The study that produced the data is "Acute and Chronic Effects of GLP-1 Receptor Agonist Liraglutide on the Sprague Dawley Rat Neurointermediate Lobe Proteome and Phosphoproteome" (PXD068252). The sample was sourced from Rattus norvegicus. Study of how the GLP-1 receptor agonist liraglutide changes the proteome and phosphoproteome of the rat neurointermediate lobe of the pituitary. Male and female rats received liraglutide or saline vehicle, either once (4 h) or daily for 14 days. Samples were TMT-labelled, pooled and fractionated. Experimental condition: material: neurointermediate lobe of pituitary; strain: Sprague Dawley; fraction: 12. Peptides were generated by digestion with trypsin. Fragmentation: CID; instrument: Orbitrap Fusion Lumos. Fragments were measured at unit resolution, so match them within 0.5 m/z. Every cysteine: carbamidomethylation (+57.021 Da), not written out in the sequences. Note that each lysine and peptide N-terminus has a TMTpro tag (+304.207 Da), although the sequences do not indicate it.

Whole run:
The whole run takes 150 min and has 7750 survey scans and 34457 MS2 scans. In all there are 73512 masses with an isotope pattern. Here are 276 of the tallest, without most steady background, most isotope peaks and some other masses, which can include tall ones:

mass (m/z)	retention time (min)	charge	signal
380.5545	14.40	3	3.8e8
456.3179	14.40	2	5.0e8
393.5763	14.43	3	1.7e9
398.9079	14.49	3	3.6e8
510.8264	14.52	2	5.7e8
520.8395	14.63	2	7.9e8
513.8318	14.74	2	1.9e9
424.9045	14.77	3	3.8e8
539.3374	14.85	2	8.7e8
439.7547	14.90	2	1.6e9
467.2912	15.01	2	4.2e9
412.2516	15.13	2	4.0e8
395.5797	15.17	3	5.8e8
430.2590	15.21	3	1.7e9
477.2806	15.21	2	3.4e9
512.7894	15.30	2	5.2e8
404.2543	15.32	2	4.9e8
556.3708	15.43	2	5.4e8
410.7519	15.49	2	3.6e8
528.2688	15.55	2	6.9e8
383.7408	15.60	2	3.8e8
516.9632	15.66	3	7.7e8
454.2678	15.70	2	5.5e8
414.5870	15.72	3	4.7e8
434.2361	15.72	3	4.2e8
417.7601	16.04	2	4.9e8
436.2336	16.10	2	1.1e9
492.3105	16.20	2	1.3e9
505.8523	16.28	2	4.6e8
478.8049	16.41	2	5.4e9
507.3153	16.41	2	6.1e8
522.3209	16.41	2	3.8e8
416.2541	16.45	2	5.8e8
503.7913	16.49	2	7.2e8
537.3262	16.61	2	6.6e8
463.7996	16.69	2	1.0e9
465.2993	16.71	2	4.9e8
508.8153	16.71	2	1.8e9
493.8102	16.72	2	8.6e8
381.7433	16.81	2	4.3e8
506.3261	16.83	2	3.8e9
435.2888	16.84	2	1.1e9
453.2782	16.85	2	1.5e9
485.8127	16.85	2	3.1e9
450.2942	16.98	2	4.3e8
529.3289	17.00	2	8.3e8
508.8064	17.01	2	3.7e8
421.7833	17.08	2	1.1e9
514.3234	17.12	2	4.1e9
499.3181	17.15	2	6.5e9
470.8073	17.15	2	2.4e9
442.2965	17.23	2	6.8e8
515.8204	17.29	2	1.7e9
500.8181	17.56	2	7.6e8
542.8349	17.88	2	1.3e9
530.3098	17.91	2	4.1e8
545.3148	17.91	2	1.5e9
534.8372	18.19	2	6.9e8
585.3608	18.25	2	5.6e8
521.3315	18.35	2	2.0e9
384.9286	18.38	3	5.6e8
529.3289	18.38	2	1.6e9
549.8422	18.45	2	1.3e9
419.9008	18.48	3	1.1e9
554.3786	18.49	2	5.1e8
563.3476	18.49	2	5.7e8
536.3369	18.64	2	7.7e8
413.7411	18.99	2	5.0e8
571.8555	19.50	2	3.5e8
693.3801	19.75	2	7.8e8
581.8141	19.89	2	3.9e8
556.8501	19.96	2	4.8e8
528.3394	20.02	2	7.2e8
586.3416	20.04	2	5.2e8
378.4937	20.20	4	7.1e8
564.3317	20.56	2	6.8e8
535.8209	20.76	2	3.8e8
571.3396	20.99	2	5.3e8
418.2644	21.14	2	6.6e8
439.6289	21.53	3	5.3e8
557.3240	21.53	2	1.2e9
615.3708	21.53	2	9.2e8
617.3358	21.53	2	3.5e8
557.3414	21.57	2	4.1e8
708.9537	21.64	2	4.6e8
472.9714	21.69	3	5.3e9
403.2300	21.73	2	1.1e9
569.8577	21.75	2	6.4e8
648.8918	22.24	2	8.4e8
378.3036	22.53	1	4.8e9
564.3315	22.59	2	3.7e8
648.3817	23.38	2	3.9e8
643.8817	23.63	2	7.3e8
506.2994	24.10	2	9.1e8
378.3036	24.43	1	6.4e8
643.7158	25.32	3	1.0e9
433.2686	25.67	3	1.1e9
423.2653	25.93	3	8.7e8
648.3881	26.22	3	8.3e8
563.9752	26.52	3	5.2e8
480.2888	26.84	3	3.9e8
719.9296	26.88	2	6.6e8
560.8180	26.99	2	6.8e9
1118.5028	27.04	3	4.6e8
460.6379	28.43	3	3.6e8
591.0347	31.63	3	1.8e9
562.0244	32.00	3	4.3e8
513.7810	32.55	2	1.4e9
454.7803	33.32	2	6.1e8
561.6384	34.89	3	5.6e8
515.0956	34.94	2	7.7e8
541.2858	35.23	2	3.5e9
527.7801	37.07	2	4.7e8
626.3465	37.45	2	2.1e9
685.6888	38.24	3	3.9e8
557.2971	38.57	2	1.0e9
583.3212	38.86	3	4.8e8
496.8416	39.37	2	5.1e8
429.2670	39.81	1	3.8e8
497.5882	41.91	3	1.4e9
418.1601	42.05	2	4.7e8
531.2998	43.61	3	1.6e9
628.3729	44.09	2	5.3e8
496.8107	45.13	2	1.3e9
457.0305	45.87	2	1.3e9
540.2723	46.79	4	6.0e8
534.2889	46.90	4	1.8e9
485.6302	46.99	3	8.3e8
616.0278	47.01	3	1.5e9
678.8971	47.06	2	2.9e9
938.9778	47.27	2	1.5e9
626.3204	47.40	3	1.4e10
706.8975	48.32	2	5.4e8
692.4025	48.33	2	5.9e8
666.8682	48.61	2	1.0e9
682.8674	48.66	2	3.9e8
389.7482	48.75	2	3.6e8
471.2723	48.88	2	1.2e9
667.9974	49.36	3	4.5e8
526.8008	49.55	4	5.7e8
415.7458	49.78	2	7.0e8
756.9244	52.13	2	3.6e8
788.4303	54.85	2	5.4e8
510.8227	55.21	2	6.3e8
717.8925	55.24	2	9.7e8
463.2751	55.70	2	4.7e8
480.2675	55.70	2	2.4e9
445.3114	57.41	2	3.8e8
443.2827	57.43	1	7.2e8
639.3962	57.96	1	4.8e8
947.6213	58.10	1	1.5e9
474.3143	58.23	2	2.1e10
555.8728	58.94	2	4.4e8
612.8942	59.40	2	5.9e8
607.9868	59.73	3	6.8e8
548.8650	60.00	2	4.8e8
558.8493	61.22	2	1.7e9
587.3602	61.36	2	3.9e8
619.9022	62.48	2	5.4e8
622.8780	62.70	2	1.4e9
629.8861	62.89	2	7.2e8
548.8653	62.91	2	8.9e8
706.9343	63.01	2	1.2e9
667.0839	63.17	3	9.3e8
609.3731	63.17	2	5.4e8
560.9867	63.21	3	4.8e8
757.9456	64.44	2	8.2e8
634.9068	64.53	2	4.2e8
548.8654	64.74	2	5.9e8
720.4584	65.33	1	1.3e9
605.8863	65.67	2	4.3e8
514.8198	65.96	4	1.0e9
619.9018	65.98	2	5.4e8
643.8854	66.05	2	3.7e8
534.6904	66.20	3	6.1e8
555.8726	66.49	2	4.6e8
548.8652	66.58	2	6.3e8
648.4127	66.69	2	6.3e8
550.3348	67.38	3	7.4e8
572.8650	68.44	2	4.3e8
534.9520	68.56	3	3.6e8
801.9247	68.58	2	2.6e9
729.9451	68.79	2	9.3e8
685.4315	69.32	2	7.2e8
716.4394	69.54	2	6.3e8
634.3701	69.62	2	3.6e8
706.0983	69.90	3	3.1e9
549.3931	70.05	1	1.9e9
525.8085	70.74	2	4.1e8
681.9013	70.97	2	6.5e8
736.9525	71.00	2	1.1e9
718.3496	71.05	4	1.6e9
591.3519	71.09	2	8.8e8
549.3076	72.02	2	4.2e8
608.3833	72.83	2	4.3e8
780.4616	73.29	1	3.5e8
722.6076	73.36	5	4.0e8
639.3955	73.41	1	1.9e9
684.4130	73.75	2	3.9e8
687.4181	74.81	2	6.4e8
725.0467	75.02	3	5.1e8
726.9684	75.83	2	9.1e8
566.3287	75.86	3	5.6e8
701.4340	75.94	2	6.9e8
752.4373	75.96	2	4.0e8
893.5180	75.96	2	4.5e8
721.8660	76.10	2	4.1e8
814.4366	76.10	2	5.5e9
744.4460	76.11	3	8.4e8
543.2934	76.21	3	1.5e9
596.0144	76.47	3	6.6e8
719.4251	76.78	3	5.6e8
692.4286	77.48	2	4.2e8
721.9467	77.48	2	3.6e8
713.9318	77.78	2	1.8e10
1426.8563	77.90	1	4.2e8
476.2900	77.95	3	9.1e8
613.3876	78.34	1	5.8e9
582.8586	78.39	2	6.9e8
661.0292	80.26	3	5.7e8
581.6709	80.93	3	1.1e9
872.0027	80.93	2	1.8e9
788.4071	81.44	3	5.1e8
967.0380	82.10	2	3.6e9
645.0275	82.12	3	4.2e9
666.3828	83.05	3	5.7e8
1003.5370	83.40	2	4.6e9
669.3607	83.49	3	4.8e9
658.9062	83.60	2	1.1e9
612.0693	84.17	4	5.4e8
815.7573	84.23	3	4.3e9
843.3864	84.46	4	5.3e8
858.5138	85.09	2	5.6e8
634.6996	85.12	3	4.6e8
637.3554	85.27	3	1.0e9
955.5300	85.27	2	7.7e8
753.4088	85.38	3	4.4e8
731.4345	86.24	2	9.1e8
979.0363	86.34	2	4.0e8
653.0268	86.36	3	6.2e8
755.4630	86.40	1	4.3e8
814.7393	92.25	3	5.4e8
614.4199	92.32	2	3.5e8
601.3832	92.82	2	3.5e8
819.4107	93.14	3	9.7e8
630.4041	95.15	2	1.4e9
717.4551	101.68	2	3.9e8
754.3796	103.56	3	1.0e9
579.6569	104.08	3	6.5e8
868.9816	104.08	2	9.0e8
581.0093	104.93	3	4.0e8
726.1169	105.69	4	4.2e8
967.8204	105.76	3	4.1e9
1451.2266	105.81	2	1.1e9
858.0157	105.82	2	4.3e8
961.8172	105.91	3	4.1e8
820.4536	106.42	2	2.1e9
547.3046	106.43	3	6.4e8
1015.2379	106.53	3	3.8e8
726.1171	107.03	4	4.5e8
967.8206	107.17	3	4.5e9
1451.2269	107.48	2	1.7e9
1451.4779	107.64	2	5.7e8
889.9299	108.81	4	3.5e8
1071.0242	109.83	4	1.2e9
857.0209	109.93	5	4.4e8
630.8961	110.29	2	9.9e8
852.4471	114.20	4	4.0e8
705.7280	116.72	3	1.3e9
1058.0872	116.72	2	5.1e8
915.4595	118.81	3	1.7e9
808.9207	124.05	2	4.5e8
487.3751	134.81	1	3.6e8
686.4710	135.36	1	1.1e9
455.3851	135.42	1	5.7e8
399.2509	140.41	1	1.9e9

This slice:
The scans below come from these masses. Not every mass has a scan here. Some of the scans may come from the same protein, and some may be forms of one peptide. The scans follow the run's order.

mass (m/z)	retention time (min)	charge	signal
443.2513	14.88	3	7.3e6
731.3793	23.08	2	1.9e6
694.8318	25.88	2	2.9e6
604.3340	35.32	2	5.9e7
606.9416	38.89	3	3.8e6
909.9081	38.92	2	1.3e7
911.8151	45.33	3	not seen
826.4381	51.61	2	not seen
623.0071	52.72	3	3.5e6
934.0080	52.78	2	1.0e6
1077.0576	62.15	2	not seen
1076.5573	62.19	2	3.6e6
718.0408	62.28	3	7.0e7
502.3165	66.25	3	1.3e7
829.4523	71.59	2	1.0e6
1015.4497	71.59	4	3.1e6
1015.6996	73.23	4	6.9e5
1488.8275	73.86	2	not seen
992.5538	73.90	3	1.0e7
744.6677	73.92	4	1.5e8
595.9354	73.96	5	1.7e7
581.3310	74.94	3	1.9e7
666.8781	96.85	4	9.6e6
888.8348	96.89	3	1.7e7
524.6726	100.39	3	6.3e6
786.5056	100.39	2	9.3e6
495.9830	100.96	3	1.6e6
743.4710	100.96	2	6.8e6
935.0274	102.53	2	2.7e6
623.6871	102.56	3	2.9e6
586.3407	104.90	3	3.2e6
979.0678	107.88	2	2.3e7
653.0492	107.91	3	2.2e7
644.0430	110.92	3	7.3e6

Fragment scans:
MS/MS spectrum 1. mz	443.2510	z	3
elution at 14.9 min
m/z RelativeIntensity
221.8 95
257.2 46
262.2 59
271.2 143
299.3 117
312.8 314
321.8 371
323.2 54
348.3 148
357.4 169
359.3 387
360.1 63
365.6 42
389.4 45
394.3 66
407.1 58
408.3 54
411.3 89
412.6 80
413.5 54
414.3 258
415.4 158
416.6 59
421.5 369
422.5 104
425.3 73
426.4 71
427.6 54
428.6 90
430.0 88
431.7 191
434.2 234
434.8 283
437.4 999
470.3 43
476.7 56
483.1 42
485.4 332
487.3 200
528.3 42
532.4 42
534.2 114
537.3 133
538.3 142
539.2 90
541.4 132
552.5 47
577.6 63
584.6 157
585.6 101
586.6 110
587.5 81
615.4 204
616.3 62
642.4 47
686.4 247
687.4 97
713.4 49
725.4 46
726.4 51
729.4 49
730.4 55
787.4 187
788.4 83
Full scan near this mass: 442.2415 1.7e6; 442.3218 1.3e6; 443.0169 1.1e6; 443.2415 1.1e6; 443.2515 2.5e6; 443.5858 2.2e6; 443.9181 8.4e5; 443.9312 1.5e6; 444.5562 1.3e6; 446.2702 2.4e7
Interpretation: HVTAQQPSR
Match probability: 0.99
From: Heterogeneous nuclear ribonucleoprotein D-like (Hnrnpdl, A0A0G2KAZ7)
Peaks accounted for:
mz,ion
262.2,y2
359.3,y3
487.3,y4
615.4,y5
686.4,y6
787.4,y7
394.3,y7^2
221.8,b1^2
541.4,b2
271.2,b2^2
642.4,b3
321.8,b3^2
713.4,b4
357.4,b4^2
421.5,b5^2
485.4,b6^2
470.3,y4-NH3
299.3,y5-H2O^2
348.3,b4-H2O^2
414.3,a1
437.4,p-H2O^3
360.1,y3 isotope
616.3,y5 isotope
687.4,y6 isotope
788.4,y7 isotope

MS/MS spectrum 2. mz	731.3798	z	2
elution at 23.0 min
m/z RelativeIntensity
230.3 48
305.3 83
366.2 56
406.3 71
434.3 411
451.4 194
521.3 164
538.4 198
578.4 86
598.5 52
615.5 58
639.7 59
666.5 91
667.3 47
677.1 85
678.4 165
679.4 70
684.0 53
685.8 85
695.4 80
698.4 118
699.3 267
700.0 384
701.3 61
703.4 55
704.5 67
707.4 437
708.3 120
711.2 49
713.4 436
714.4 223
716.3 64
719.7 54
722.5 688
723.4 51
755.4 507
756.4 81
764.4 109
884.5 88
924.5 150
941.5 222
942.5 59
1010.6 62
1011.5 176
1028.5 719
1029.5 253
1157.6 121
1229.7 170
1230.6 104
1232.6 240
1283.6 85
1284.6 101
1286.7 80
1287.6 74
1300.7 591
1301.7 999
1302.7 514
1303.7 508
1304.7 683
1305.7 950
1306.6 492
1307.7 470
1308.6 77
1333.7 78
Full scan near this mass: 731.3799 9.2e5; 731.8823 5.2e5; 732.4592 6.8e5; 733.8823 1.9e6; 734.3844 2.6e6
Interpretation: ESGEGCSK
Match probability: 0.99
From: 17S U2 SnRNP complex component HTATSF1 (Htatsf1, A6KSQ2)
Peaks accounted for:
mz,ion
451.4,y1
538.4,y2
698.4,y3
755.4,y4
884.5,y5
941.5,y6
1028.5,y7
434.3,b1
521.3,b2
578.4,b3
707.4,b4
764.4,b5
924.5,b6
1011.5,b7
1010.6,y7-H2O
406.3,a1
722.5,p-H2O^2
708.3,b4 isotope
756.4,y4 isotope
942.5,y6 isotope
1029.5,y7 isotope

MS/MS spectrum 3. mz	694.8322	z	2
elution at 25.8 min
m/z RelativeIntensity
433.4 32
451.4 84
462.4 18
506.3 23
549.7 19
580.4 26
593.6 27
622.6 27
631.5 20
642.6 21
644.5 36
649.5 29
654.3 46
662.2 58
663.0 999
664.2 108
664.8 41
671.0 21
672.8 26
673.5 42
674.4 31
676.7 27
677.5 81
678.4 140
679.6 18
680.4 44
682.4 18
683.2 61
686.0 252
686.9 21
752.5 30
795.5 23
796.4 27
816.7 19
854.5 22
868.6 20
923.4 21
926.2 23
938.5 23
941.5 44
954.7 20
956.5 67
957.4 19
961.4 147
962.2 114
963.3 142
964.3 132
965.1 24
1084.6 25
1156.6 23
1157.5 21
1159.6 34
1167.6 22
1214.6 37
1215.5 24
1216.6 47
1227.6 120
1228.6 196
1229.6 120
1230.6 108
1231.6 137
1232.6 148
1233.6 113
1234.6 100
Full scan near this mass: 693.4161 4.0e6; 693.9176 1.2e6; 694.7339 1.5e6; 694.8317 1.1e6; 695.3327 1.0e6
Interpretation: QCSSSSWSR
Match probability: 0.99
From: Basement membrane-specific heparan sulfate proteoglycan core protein (Hspg2, A0A8I6ASH2)
Peaks accounted for:
mz,ion
796.4,y7
956.5,y8
433.4,b1
680.4,b3
854.5,b5
941.5,b6
1214.6,b8
938.5,y8-H2O
923.4,b6-H2O
686.0,p-H2O^2
957.4,y8 isotope
1215.5,b8 isotope

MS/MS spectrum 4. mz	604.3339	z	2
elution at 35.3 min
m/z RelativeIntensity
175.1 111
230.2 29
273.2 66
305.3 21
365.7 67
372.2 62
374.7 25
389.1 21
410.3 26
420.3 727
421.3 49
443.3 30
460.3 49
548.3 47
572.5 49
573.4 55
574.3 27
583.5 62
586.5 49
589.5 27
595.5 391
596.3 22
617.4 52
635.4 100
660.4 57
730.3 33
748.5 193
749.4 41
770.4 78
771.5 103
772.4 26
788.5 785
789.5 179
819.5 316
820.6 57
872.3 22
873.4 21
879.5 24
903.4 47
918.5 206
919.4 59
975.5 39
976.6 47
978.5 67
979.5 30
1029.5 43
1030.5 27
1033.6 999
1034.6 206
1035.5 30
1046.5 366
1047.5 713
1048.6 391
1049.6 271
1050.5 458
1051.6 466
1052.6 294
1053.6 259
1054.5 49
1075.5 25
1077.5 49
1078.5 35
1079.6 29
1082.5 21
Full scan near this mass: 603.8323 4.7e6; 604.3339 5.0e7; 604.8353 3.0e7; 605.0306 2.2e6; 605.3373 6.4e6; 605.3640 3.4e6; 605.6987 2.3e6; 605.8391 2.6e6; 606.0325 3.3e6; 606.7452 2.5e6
Interpretation: DQSLAVDR
Match probability: 0.99
From: Nitric oxide synthase 1 (Nos1, P29476)
Peaks accounted for:
mz,ion
175.1,y1
389.1,y3
460.3,y4
573.4,y5
660.4,y6
788.5,y7
420.3,b1
548.3,b2
635.4,b3
748.5,b4
819.5,b5
918.5,b6
1033.6,b7
273.2,y2-NH3
372.2,y3-NH3
443.3,y4-NH3
770.4,y7-H2O
771.5,y7-NH3
617.4,b3-H2O
595.5,p-H2O^2
421.3,b1 isotope
574.3,y5 isotope
749.4,b4 isotope
772.4,y7-NH3 isotope
789.5,y7 isotope
820.6,b5 isotope
919.4,b6 isotope
1034.6,b7 isotope

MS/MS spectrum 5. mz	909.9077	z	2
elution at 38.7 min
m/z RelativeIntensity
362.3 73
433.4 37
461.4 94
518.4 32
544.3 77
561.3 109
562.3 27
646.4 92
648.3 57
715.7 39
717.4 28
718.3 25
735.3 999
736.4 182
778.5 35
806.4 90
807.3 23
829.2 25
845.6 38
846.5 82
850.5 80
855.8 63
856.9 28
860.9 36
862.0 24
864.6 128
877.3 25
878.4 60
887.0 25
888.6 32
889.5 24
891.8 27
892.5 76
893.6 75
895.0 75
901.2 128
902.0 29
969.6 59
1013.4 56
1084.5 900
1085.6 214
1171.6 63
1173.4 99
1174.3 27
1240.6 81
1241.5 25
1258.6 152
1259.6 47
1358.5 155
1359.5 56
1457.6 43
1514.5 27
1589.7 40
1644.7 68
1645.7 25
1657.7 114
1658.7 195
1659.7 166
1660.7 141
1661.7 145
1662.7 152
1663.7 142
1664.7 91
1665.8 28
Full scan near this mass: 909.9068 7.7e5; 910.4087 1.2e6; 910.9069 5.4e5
Interpretation: GVGQCYDSSPCER
Match probability: 0.99
From: Basement membrane-specific heparan sulfate proteoglycan core protein (Hspg2, A0A8I6ASH2)
Peaks accounted for:
mz,ion
561.3,y4
648.3,y5
735.3,y6
850.5,y7
1013.4,y8
1173.4,y9
1358.5,y11
1457.6,y12
362.3,b1
461.4,b2
518.4,b3
646.4,b4
806.4,b5
969.6,b6
1084.5,b7
1171.6,b8
1258.6,b9
1644.7,b12
544.3,y4-NH3
717.4,y6-H2O
1240.6,b9-H2O
433.4,a2
778.5,a5
901.2,p-H2O^2
562.3,y4 isotope
736.4,y6 isotope
807.3,b5 isotope
1085.6,b7 isotope
1174.3,y9 isotope
1259.6,b9 isotope
1359.5,y11 isotope
1645.7,b12 isotope

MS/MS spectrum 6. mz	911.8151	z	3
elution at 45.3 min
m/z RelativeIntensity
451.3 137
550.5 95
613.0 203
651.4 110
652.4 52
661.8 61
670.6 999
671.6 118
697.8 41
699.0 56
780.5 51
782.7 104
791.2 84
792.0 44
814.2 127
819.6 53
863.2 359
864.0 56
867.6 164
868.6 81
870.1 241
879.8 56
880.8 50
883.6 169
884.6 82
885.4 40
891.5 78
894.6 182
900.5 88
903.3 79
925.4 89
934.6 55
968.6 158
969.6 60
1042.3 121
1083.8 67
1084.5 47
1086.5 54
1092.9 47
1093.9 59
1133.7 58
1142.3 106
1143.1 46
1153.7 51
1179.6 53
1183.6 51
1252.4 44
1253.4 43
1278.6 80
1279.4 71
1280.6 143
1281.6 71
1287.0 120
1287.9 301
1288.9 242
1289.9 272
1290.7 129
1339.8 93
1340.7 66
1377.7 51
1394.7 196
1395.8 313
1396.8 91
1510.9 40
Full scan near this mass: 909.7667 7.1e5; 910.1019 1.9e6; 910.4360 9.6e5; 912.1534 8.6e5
Interpretation: EEKNDDGPSGQTSETVK
Match probability: 0.99
From: SAFB-like transcription modulator (Sltm, A0A0G2K904)
Peaks accounted for:
mz,ion
451.3,y1
550.5,y2
651.4,y3
780.5,y4
867.6,y5
968.6,y6
1153.7,y8
1394.7,y11
870.1,y14^2
613.0,b5^2
1339.8,b6
670.6,b6^2
699.0,b7^2
791.2,b9^2
819.6,b10^2
883.6,b11^2
1042.3,b14^2
1142.3,b16^2
1377.7,y11-NH3
652.4,y3 isotope
868.6,y5 isotope
969.6,y6 isotope
1340.7,b6 isotope

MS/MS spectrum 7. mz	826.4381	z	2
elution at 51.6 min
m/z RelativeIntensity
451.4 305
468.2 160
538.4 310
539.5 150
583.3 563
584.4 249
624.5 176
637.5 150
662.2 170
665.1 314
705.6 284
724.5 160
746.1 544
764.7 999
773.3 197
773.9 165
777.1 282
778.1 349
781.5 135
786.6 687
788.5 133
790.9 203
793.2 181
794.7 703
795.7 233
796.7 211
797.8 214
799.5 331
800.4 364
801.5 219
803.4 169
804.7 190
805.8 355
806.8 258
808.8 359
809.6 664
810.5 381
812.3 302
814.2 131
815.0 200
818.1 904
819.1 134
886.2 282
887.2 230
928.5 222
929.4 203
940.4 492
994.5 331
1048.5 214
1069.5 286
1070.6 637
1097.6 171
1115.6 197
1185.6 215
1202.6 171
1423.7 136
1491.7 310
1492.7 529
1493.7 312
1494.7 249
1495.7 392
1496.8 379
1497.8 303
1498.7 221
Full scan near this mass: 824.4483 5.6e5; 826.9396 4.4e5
Interpretation: YDSEESVSK
Match probability: 0.90
From: Lysosomal-trafficking regulator (Lyst, A0A8I6B436)
Peaks accounted for:
mz,ion
451.4,y1
538.4,y2
637.5,y3
724.5,y4
1069.5,y7
468.2,b1
583.3,b2
799.5,b4
928.5,b5
781.5,b4-H2O
539.5,y2 isotope
584.4,b2 isotope

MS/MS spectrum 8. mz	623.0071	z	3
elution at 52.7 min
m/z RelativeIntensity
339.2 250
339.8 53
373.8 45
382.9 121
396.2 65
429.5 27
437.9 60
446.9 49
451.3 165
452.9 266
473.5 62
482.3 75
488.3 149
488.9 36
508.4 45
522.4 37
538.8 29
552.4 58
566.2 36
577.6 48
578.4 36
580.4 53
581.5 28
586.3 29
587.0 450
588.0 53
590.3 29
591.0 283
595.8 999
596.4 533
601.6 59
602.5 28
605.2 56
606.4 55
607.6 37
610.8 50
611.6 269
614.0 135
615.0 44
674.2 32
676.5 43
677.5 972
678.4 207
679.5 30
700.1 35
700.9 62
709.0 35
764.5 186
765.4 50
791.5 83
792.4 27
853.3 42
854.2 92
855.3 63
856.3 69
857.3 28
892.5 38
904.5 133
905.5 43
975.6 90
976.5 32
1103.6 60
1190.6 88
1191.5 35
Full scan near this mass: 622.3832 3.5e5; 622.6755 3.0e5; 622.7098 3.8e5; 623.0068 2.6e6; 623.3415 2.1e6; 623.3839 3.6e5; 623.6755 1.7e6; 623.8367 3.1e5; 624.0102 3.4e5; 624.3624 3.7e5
Interpretation: DGQDAIAQSPEK
Match probability: 0.99
From: SAFB-like transcription modulator (Sltm, A0A0G2K904)
Peaks accounted for:
mz,ion
451.3,y1
580.4,y2
677.5,y3
339.2,y3^2
764.5,y4
382.9,y4^2
892.5,y5
482.3,y6^2
791.5,b5
904.5,b6
452.9,b6^2
975.6,b7
488.3,b7^2
1103.6,b8
552.4,b8^2
1190.6,b9
595.8,b9^2
709.0,b11^2
587.0,b9-H2O^2
678.4,y3 isotope
765.4,y4 isotope
792.4,b5 isotope
905.5,b6 isotope
976.5,b7 isotope
1191.5,b9 isotope

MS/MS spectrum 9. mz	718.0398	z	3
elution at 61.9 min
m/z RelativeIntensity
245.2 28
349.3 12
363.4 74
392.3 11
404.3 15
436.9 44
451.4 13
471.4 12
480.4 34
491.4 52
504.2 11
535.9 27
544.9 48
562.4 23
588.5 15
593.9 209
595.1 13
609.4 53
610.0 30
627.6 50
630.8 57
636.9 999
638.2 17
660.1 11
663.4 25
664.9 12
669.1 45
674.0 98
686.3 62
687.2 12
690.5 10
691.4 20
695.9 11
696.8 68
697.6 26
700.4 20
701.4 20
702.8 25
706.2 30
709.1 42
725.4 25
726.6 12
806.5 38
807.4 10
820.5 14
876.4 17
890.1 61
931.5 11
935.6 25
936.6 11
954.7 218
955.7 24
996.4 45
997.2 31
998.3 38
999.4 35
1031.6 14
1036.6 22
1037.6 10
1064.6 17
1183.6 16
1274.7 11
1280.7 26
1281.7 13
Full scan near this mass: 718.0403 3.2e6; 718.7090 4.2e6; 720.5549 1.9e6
Interpretation: SVPHFSEEEKEPE
Match probability: 0.99
From: Neuroendocrine protein 7B2 (Scg5, P27682)
Peaks accounted for:
mz,ion
245.2,y2
806.5,y4
935.6,y5
1280.7,y8
491.4,b2
725.4,b4
363.4,b4^2
436.9,b5^2
480.4,b6^2
544.9,b7^2
609.4,b8^2
674.0,b9^2
890.1,b10^2
593.9,b10^3
954.7,b11^2
636.9,b11^3
535.9,b7-H2O^2
726.6,b4 isotope
807.4,y4 isotope
936.6,y5 isotope
1281.7,y8 isotope

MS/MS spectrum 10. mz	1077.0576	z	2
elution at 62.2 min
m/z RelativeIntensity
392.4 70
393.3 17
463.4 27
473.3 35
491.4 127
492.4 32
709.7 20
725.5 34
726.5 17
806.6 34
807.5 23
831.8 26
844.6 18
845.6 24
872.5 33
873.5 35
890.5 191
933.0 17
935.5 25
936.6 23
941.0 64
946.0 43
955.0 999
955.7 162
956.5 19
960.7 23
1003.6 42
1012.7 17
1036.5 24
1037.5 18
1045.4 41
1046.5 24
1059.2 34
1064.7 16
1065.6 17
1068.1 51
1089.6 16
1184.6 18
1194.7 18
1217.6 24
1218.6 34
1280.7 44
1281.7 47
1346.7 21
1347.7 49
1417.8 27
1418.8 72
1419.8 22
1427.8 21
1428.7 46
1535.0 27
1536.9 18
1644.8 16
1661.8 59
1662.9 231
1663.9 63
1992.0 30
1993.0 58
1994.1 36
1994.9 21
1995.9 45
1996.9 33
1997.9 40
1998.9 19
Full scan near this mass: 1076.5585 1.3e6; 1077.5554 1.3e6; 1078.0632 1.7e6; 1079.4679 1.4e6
Interpretation: SVPHFSEEEKEPE at M+1
Match probability: 0.99
From: Neuroendocrine protein 7B2 (Scg5, P27682)
Peaks accounted for:
mz,ion
806.6,y4
935.5,y5
1280.7,y8
1427.8,y9
1661.8,y11
392.4,b1
491.4,b2
725.5,b4
872.5,b5
1217.6,b8
1346.7,b9
1644.8,y11-NH3
473.3,b2-H2O
463.4,a2
844.6,a5
393.3,b1 isotope
492.4,b2 isotope
726.5,b4 isotope
807.5,y4 isotope

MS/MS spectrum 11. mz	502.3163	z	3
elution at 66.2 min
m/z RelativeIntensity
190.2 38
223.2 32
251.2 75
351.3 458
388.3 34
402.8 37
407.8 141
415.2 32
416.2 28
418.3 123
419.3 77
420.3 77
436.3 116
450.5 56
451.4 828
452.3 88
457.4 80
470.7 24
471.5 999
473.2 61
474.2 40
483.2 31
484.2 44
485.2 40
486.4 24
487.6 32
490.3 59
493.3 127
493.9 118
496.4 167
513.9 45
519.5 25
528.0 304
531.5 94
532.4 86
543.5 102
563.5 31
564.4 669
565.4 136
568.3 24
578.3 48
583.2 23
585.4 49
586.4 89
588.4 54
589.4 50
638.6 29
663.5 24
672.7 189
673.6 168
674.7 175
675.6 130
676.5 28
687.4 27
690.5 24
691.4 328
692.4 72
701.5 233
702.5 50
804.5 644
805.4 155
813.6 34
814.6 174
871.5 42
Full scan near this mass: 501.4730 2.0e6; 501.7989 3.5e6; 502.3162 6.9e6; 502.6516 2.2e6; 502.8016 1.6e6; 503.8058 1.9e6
Interpretation: DGTIIHLK
Match probability: 0.98
From: Tyrosine-protein phosphatase non-receptor type 6 (Ptpn6, P81718)
Peaks accounted for:
mz,ion
451.4,y1
564.4,y2
701.5,y3
351.3,y3^2
814.6,y4
407.8,y4^2
543.5,y7^2
420.3,b1
578.3,b3
691.4,b4
804.5,b5
402.8,b5^2
471.5,b6^2
528.0,b7^2
496.4,p-H2O^3
452.3,y1 isotope
565.4,y2 isotope
692.4,b4 isotope
702.5,y3 isotope
805.4,b5 isotope

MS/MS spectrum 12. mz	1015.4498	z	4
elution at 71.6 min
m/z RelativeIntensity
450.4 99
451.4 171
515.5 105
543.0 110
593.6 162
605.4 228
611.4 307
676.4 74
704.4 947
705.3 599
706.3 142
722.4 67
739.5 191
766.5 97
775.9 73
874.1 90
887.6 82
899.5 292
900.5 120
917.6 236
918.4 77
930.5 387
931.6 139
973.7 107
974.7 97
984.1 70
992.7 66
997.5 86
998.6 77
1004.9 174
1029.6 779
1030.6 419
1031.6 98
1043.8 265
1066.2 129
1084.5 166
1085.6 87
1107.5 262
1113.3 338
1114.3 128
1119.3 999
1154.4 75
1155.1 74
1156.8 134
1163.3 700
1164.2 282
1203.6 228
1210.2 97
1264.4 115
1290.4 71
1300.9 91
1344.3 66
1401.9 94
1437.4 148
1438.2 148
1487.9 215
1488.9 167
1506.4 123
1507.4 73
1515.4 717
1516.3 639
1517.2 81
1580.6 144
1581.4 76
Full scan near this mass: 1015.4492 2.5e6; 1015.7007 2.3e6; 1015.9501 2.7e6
Interpretation: DGQVPEVPGCDCDPHGSISSQCDATGQCQCK at M+1
Match probability: 0.98
From: Basement membrane-specific heparan sulfate proteoglycan core protein (Hspg2, A0A8I6ASH2)
Peaks accounted for:
mz,ion
451.4,y1
611.4,y2
739.5,y3
899.5,y4
450.4,y4^2
1084.5,y6
543.0,y6^2
593.6,y7^2
766.5,y10^2
874.1,y12^2
917.6,y13^2
1163.3,y18^2
775.9,y18^3
1300.9,y20^2
1438.2,y22^2
1515.4,y24^2
1043.8,y25^3
605.4,b3
704.4,b4
930.5,b6
1029.6,b7
1113.3,b18^2
1156.8,b19^2
1264.4,b21^2
1344.3,b22^2
1401.9,b23^2
1437.4,b24^2
1487.9,b25^2
1580.6,b27^2
722.4,y3-NH3
676.4,a4
900.5,y4 isotope
931.6,b6 isotope
1030.6,b7 isotope
1085.6,y6 isotope

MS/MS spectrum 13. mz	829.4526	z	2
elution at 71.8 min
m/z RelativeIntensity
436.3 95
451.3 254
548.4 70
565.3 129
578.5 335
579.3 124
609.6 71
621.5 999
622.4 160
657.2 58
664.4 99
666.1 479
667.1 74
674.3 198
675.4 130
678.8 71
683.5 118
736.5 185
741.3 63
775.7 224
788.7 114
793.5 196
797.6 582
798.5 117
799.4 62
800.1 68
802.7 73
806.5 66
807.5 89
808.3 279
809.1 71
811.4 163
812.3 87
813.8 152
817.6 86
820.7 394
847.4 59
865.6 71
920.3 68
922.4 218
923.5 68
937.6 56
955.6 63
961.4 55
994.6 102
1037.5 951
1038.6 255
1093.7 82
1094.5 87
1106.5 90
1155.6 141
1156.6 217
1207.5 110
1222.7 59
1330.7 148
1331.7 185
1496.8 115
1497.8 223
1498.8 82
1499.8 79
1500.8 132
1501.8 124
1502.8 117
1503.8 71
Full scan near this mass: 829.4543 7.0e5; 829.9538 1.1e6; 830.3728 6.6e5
Interpretation: MEVEEN[+0.9840]GIK
Match probability: 0.99
From: Receptor tyrosine-protein kinase erbB-4 (Erbb4, Q62956)
Peaks accounted for:
mz,ion
451.3,y1
621.5,y3
736.5,y4
865.6,y5
994.6,y6
1093.7,y7
1222.7,y8
436.3,b1
565.3,b2
664.4,b3
793.5,b4
922.4,b5
1037.5,b6
1094.5,b7
1207.5,b8
847.4,y5-H2O
820.7,p-H2O^2
622.4,y3 isotope
923.5,b5 isotope
1038.6,b6 isotope

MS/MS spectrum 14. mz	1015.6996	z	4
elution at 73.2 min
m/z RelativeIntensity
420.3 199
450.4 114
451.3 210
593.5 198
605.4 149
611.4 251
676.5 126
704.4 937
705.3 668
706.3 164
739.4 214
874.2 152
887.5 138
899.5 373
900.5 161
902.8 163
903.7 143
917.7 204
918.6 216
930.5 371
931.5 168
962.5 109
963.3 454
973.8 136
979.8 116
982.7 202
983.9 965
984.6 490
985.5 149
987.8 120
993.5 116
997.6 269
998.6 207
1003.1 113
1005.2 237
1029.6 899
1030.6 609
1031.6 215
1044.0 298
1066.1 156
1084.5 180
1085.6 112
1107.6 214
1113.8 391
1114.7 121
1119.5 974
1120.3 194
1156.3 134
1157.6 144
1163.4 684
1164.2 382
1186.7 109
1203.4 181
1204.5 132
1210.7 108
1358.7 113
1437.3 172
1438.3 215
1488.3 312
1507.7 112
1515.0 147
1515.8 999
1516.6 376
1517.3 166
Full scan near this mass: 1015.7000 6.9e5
Interpretation: DGQVPEVPGCDCDPHGSISSQCDATGQCQCK at M+2
Match probability: 0.95
From: Basement membrane-specific heparan sulfate proteoglycan core protein (Hspg2, A0A8I6ASH2)
Peaks accounted for:
mz,ion
451.3,y1
611.4,y2
739.4,y3
899.5,y4
450.4,y4^2
1084.5,y6
1163.4,y18^2
1438.3,y22^2
1515.0,y24^2
420.3,b1
605.4,b3
704.4,b4
930.5,b6
1029.6,b7
984.6,b15^2
1437.3,b24^2
900.5,y4 isotope
931.5,b6 isotope
1030.6,b7 isotope
1085.6,y6 isotope

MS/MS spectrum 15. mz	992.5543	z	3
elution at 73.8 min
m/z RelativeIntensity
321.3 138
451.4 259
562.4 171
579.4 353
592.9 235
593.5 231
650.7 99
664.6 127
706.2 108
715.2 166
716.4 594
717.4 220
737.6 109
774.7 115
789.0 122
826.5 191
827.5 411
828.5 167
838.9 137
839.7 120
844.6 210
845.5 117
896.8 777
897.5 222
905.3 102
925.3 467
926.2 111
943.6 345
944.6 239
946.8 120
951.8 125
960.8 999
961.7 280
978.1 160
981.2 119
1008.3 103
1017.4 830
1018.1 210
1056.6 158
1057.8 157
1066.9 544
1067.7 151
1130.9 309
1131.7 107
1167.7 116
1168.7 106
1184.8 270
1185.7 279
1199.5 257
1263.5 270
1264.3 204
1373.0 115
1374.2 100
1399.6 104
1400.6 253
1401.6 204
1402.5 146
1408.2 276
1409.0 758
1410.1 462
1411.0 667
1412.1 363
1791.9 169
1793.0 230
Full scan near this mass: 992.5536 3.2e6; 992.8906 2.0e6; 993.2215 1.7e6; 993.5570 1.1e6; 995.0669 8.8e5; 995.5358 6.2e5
Interpretation: KTETVCTFTDGALVQHQK
Match probability: 0.99
From: Fatty acid-binding protein 5 (Fabp5, P55053)
Peaks accounted for:
mz,ion
451.4,y1
579.4,y2
716.4,y3
844.6,y4
943.6,y5
1056.6,y6
1184.8,y8
592.9,y8^2
650.7,y9^2
774.7,y11^2
905.3,y13^2
737.6,b1
664.6,b6^2
715.2,b7^2
838.9,b9^2
1791.9,b10
896.8,b10^2
925.3,b11^2
960.8,b12^2
1017.4,b13^2
1066.9,b14^2
1130.9,b15^2
1199.5,b16^2
1263.5,b17^2
562.4,y2-NH3
826.5,y4-H2O
1008.3,b13-H2O^2
1167.7,b5 or y8-NH3
717.4,y3 isotope
845.5,y4 isotope
944.6,y5 isotope
1793.0,b10 isotope

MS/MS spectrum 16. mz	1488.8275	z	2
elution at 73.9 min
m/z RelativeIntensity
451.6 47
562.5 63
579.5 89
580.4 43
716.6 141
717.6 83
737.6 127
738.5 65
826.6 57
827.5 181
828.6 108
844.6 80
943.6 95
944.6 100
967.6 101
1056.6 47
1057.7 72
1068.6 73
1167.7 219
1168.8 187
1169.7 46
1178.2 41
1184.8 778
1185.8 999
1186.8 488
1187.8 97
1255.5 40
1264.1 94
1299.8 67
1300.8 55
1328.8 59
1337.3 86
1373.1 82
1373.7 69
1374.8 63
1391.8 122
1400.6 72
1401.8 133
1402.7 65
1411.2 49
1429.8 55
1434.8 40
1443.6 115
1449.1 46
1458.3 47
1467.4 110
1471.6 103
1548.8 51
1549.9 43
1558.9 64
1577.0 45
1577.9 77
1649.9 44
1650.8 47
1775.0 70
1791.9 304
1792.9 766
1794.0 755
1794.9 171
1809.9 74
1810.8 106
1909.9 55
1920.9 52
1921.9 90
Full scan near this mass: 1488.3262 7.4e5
Interpretation: KTETVCTFTDGALVQ[+0.9840]HQK
Match probability: 0.45
Also possible: KTETVCTFTDGALVQHQ[+0.9840]K (confidence 0.35); KTETVCTFTDGALVQHQK at M+1 (confidence 0.10)
Deamidation and a 13C precursor both add about 1 Da.
From: Fatty acid-binding protein 5 (Fabp5, P55053)
Fragments explained for the first candidate:
mz,ion
579.5,y2
716.6,y3
944.6,y5
1057.7,y6
1185.8,y8
1401.8,y10
1548.8,y11
1649.9,y12
1809.9,y13
737.6,b1
967.6,b3
1068.6,b4
1167.7,b5
1791.9,b10
562.5,y2-NH3
827.5,y4-H2O
1792.9,y13-NH3
1558.9,b8-NH3
1775.0,b10-NH3
1299.8,a6
580.4,y2 isotope
717.6,y3 isotope
738.5,b1 isotope
828.6,y4-H2O isotope
1186.8,y8 isotope
1402.7,y10 isotope
1549.9,y11 isotope
1650.8,y12 isotope
1794.0,y13-NH3 isotope

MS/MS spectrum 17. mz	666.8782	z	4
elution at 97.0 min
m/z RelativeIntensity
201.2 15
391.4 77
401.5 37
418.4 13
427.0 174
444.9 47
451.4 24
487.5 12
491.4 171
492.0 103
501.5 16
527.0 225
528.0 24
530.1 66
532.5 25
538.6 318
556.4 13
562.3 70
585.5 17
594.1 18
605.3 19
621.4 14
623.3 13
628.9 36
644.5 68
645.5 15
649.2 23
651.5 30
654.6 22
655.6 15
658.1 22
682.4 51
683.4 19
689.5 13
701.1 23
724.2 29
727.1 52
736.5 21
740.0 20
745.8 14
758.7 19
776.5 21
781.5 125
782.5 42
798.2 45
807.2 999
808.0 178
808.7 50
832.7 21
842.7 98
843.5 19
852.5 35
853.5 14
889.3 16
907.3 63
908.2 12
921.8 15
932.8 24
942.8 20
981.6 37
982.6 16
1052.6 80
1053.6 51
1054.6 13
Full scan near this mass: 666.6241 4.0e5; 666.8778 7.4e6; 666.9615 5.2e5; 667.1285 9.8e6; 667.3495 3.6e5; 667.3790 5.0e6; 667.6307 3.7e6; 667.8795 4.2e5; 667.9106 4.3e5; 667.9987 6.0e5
Interpretation: LTYVAEAPDLTQGLSNVHK
Match probability: 0.99
From: Nitric oxide synthase 1 (Nos1, P29476)
Peaks accounted for:
mz,ion
451.4,y1
401.5,y4^2
444.9,y5^2
644.5,y9^2
701.1,y10^2
807.2,y12^2
538.6,y12^3
842.7,y13^2
907.3,y14^2
682.4,b3
781.5,b4
852.5,b5
427.0,b5^2
981.6,b6
1052.6,b7
527.0,b7^2
832.7,b13^2
932.8,b15^2
654.6,a3
491.4,a2 or b6^2
683.4,b3 isotope
782.5,b4 isotope
853.5,b5 isotope
982.6,b6 isotope
1053.6,b7 isotope

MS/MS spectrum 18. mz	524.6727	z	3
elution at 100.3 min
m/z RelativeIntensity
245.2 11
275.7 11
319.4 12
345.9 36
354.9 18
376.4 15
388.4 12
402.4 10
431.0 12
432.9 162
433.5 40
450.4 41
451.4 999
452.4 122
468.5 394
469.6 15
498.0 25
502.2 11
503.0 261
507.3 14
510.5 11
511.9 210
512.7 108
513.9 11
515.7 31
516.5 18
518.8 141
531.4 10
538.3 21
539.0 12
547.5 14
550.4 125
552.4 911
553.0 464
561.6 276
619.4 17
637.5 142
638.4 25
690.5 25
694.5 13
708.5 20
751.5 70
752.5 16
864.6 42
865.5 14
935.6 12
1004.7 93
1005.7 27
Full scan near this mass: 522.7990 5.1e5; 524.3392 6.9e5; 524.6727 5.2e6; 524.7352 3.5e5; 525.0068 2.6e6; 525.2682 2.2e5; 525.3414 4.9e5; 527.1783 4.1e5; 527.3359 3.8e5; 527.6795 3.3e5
Interpretation: LLYGLASVK
Match probability: 0.99
From: Glutamyl aminopeptidase (Enpep, P50123)
Peaks accounted for:
mz,ion
451.4,y1
550.4,y2
637.5,y3
708.5,y4
751.5,b4
864.6,b5
432.9,b5^2
935.6,b6
468.5,b6^2
511.9,b7^2
561.6,b8^2
690.5,y4-H2O
345.9,y4-H2O^2
1004.7,b7-H2O
503.0,b7-H2O^2
552.4,b8-H2O^2
518.8,p-H2O^3
452.4,y1 isotope
638.4,y3 isotope
752.5,b4 isotope
865.5,b5 isotope
1005.7,b7-H2O isotope

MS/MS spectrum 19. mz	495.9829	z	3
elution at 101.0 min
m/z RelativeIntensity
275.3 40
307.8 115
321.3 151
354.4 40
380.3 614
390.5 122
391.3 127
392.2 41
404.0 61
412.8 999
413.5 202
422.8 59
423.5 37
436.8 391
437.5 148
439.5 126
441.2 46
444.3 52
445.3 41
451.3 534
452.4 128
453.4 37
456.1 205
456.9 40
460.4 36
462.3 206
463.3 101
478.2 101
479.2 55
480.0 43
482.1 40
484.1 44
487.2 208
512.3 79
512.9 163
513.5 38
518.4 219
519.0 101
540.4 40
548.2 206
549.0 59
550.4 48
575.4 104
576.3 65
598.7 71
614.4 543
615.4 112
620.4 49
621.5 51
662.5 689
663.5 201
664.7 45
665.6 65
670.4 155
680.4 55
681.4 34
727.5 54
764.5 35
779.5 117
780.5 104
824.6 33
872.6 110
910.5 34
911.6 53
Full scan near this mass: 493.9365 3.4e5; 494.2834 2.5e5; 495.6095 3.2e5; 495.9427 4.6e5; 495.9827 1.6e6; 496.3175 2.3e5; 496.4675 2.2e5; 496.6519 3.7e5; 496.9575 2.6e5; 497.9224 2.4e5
Interpretation: FPLPIYK
Match probability: 0.99
From: Solute carrier family 23 member 2 (Slc23a2, Q9WTW8)
Peaks accounted for:
mz,ion
451.3,y1
614.4,y2
307.8,y2^2
727.5,y3
824.6,y4
412.8,y4^2
662.5,b3
380.3,b4^2
872.6,b5
436.8,b5^2
615.4,y2 isotope
663.5,b3 isotope

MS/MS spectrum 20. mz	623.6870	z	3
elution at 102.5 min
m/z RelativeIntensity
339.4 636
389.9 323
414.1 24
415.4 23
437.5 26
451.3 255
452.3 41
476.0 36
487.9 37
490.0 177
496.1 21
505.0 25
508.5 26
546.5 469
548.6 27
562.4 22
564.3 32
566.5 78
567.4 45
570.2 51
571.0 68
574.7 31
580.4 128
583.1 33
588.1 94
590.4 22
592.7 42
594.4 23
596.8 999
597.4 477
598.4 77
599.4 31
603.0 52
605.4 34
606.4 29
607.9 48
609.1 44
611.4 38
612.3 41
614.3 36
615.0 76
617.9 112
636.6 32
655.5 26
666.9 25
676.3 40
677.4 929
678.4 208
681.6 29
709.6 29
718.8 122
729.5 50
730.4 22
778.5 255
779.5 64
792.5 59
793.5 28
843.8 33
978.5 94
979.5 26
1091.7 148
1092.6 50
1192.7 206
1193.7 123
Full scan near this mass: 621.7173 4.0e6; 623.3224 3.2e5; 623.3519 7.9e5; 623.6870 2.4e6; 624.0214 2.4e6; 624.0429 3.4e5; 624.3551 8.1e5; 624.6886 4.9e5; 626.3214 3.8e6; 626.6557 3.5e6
Interpretation: MLQDWITPEK
Match probability: 0.99
From: Glutamyl aminopeptidase (Enpep, P50123)
Peaks accounted for:
mz,ion
451.3,y1
580.4,y2
778.5,y4
389.9,y4^2
792.5,b4
978.5,b5
490.0,b5^2
1091.7,b6
546.5,b6^2
562.4,y2-H2O
339.4,y3^2 or b3^2
588.1,b7-H2O^2 or y7-H2O^2
596.8,b7^2 or y7^2
677.4,y3 or b3
1192.7,y7 or b7
617.9,p-H2O^3
452.3,y1 isotope
779.5,y4 isotope
793.5,b4 isotope
979.5,b5 isotope
1092.6,b6 isotope

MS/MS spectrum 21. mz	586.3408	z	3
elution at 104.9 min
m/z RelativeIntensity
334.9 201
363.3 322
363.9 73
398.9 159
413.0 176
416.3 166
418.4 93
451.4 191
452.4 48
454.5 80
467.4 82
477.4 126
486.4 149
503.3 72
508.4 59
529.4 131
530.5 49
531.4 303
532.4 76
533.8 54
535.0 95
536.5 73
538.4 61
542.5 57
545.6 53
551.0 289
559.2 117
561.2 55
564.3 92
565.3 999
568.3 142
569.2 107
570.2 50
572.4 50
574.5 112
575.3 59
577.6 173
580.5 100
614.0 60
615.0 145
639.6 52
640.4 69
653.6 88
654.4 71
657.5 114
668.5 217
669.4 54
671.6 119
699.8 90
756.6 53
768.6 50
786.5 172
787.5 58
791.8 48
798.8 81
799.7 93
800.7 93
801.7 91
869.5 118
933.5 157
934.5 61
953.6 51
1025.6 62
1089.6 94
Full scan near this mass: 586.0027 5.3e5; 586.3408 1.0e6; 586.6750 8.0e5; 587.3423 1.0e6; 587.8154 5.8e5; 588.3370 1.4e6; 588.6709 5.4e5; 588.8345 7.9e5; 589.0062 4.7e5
Interpretation: LLHGVM[+15.9949]EQLGIAR
Match probability: 0.99
From: Neuroendocrine protein 7B2 (Scg5, P27682)
Peaks accounted for:
mz,ion
416.3,y4
529.4,y5
657.5,y6
786.5,y7
933.5,y8
467.4,y8^2
1089.6,y10
614.0,y11^2
418.4,b1
531.4,b2
668.5,b3
334.9,b3^2
363.3,b4^2
413.0,b5^2
486.4,b6^2
551.0,b7^2
615.0,b8^2
671.6,b9^2
699.8,b10^2
756.6,b11^2
953.6,b6-H2O
477.4,b6-H2O^2
580.5,p-H2O^3
530.5,y5 isotope
532.4,b2 isotope
669.4,b3 isotope
787.5,y7 isotope
934.5,y8 isotope

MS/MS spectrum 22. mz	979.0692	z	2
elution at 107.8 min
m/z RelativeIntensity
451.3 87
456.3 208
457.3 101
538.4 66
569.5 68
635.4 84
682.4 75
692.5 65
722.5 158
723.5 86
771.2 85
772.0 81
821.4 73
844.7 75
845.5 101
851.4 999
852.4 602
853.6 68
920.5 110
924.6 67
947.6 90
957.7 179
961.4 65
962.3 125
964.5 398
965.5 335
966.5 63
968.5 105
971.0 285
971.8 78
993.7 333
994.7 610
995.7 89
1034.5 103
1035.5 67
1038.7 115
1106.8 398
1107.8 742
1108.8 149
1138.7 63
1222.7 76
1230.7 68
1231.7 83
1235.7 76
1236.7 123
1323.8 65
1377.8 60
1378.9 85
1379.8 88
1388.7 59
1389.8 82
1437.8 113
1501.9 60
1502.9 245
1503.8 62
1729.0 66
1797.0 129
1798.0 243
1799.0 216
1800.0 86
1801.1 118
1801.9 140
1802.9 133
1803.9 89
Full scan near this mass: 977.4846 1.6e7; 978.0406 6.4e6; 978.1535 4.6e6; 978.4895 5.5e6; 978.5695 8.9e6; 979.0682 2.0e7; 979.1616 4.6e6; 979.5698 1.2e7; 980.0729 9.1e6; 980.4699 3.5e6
Interpretation: SENTDIPTLLIPAIR
Match probability: 0.90
From: Basement membrane-specific heparan sulfate proteoglycan core protein (Hspg2, A0A8I6ASH2)
Peaks accounted for:
mz,ion
456.3,y4
569.5,y5
682.4,y6
993.7,y9
1106.8,y10
635.4,b3
851.4,b5
964.5,b6
1388.7,b10
1501.9,b11
947.6,b6-NH3
852.4,b5 isotope

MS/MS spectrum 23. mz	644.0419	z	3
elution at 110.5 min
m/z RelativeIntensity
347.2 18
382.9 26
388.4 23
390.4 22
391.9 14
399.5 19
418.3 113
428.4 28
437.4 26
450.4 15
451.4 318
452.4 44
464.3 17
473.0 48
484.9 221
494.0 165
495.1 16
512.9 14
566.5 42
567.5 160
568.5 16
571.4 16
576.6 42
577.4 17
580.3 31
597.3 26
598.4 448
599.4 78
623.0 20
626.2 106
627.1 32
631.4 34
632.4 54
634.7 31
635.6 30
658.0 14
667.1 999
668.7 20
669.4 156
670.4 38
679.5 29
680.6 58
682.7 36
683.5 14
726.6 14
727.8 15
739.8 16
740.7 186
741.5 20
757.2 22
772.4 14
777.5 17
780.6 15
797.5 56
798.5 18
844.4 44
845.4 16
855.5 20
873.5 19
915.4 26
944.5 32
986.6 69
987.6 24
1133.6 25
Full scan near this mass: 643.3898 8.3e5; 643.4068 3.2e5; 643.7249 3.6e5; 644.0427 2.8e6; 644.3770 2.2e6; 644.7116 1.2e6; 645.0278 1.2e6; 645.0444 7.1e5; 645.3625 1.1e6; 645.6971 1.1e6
Interpretation: LPPCTIFQAFK
Match probability: 0.99
From: Nitric oxide synthase 1 (Nos1, P29476)
Peaks accounted for:
mz,ion
451.4,y1
598.4,y2
669.4,y3
797.5,y4
944.5,y5
473.0,y5^2
757.2,y10^2
418.3,b1
873.5,b5
437.4,b5^2
986.6,b6
494.0,b6^2
1133.6,b7
567.5,b7^2
631.4,b8^2
667.1,b9^2
740.7,b10^2
855.5,b5-H2O
484.9,b6-H2O^2
452.4,y1 isotope
599.4,y2 isotope
670.4,y3 isotope
798.5,y4 isotope
987.6,b6 isotope

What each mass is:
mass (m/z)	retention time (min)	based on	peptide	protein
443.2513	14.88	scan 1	HVTAQQPSR	Hnrnpdl
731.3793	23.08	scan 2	ESGEGCSK	Htatsf1
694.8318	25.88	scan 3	QCSSSSWSR	Hspg2
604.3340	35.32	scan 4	DQSLAVDR	Nos1
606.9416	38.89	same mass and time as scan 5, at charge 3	GVGQCYDSSPCER	Hspg2
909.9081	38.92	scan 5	GVGQCYDSSPCER	Hspg2
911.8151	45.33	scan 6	EEKNDDGPSGQTSETVK	Sltm
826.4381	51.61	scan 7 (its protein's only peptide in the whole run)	YDSEESVSK	Lyst (rests on one peptide)
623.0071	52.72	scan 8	DGQDAIAQSPEK	Sltm
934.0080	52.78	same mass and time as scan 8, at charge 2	DGQDAIAQSPEK	Sltm
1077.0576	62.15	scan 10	SVPHFSEEEKEPE at M+1	Scg5
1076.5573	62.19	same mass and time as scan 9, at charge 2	SVPHFSEEEKEPE	Scg5
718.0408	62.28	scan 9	SVPHFSEEEKEPE	Scg5
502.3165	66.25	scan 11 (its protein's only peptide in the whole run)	DGTIIHLK	Ptpn6 (rests on one peptide)
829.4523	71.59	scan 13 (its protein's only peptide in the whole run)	MEVEEN[+0.9840]GIK	Erbb4 (rests on one peptide)
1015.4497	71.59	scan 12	DGQVPEVPGCDCDPHGSISSQCDATGQCQCK at M+1	Hspg2
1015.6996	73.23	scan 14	DGQVPEVPGCDCDPHGSISSQCDATGQCQCK at M+2	Hspg2
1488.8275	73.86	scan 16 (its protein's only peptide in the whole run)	KTETVCTFTDGALVQ[+0.9840]HQK (uncertain)	Fabp5 (rests on one peptide)
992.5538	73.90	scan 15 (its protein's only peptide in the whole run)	KTETVCTFTDGALVQHQK	Fabp5 (rests on one peptide)
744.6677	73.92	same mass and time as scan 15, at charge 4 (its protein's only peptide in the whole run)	KTETVCTFTDGALVQHQK	Fabp5 (rests on one peptide)
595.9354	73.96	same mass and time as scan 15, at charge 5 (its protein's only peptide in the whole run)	KTETVCTFTDGALVQHQK	Fabp5 (rests on one peptide)
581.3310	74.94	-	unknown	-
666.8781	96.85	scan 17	LTYVAEAPDLTQGLSNVHK	Nos1
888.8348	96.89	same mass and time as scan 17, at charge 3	LTYVAEAPDLTQGLSNVHK	Nos1
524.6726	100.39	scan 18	LLYGLASVK	Enpep
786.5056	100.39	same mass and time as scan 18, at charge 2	LLYGLASVK	Enpep
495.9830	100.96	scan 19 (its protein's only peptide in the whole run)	FPLPIYK	Slc23a2 (rests on one peptide)
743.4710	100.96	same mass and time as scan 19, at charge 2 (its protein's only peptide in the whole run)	FPLPIYK	Slc23a2 (rests on one peptide)
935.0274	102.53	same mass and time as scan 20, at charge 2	MLQDWITPEK	Enpep
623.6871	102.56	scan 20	MLQDWITPEK	Enpep
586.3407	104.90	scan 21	LLHGVM[+15.9949]EQLGIAR	Scg5
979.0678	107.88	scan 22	SENTDIPTLLIPAIR	Hspg2
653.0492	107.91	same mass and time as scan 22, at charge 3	SENTDIPTLLIPAIR	Hspg2
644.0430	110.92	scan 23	LPPCTIFQAFK	Nos1

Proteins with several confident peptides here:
- Scans 3, 5, 12, 14 and 22: 4 peptides of Basement membrane-specific heparan sulfate proteoglycan core protein (Hspg2, A0A8I6ASH2). These scans cover residues 931-939, 1265-1295, 2000-2014 and 4095-4107 of its 4387 residues.
- Scans 4, 17 and 23: 3 peptides of Nitric oxide synthase 1 (Nos1, P29476). These scans cover residues 144-151, 971-989 and 1085-1095 of its 1429 residues.
- Scans 6 and 8: 2 peptides of SAFB-like transcription modulator (Sltm, A0A0G2K904). These scans cover residues 283-294 and 526-542 of its 1034 residues.
- Scans 9, 10 and 21: 2 peptides of Neuroendocrine protein 7B2 (Scg5, P27682). These scans cover residues 41-53 and 198-210 of its 210 residues.
- Scans 18 and 20: 2 peptides of Glutamyl aminopeptidase (Enpep, P50123). These scans cover residues 480-489 and 810-818 of its 945 residues.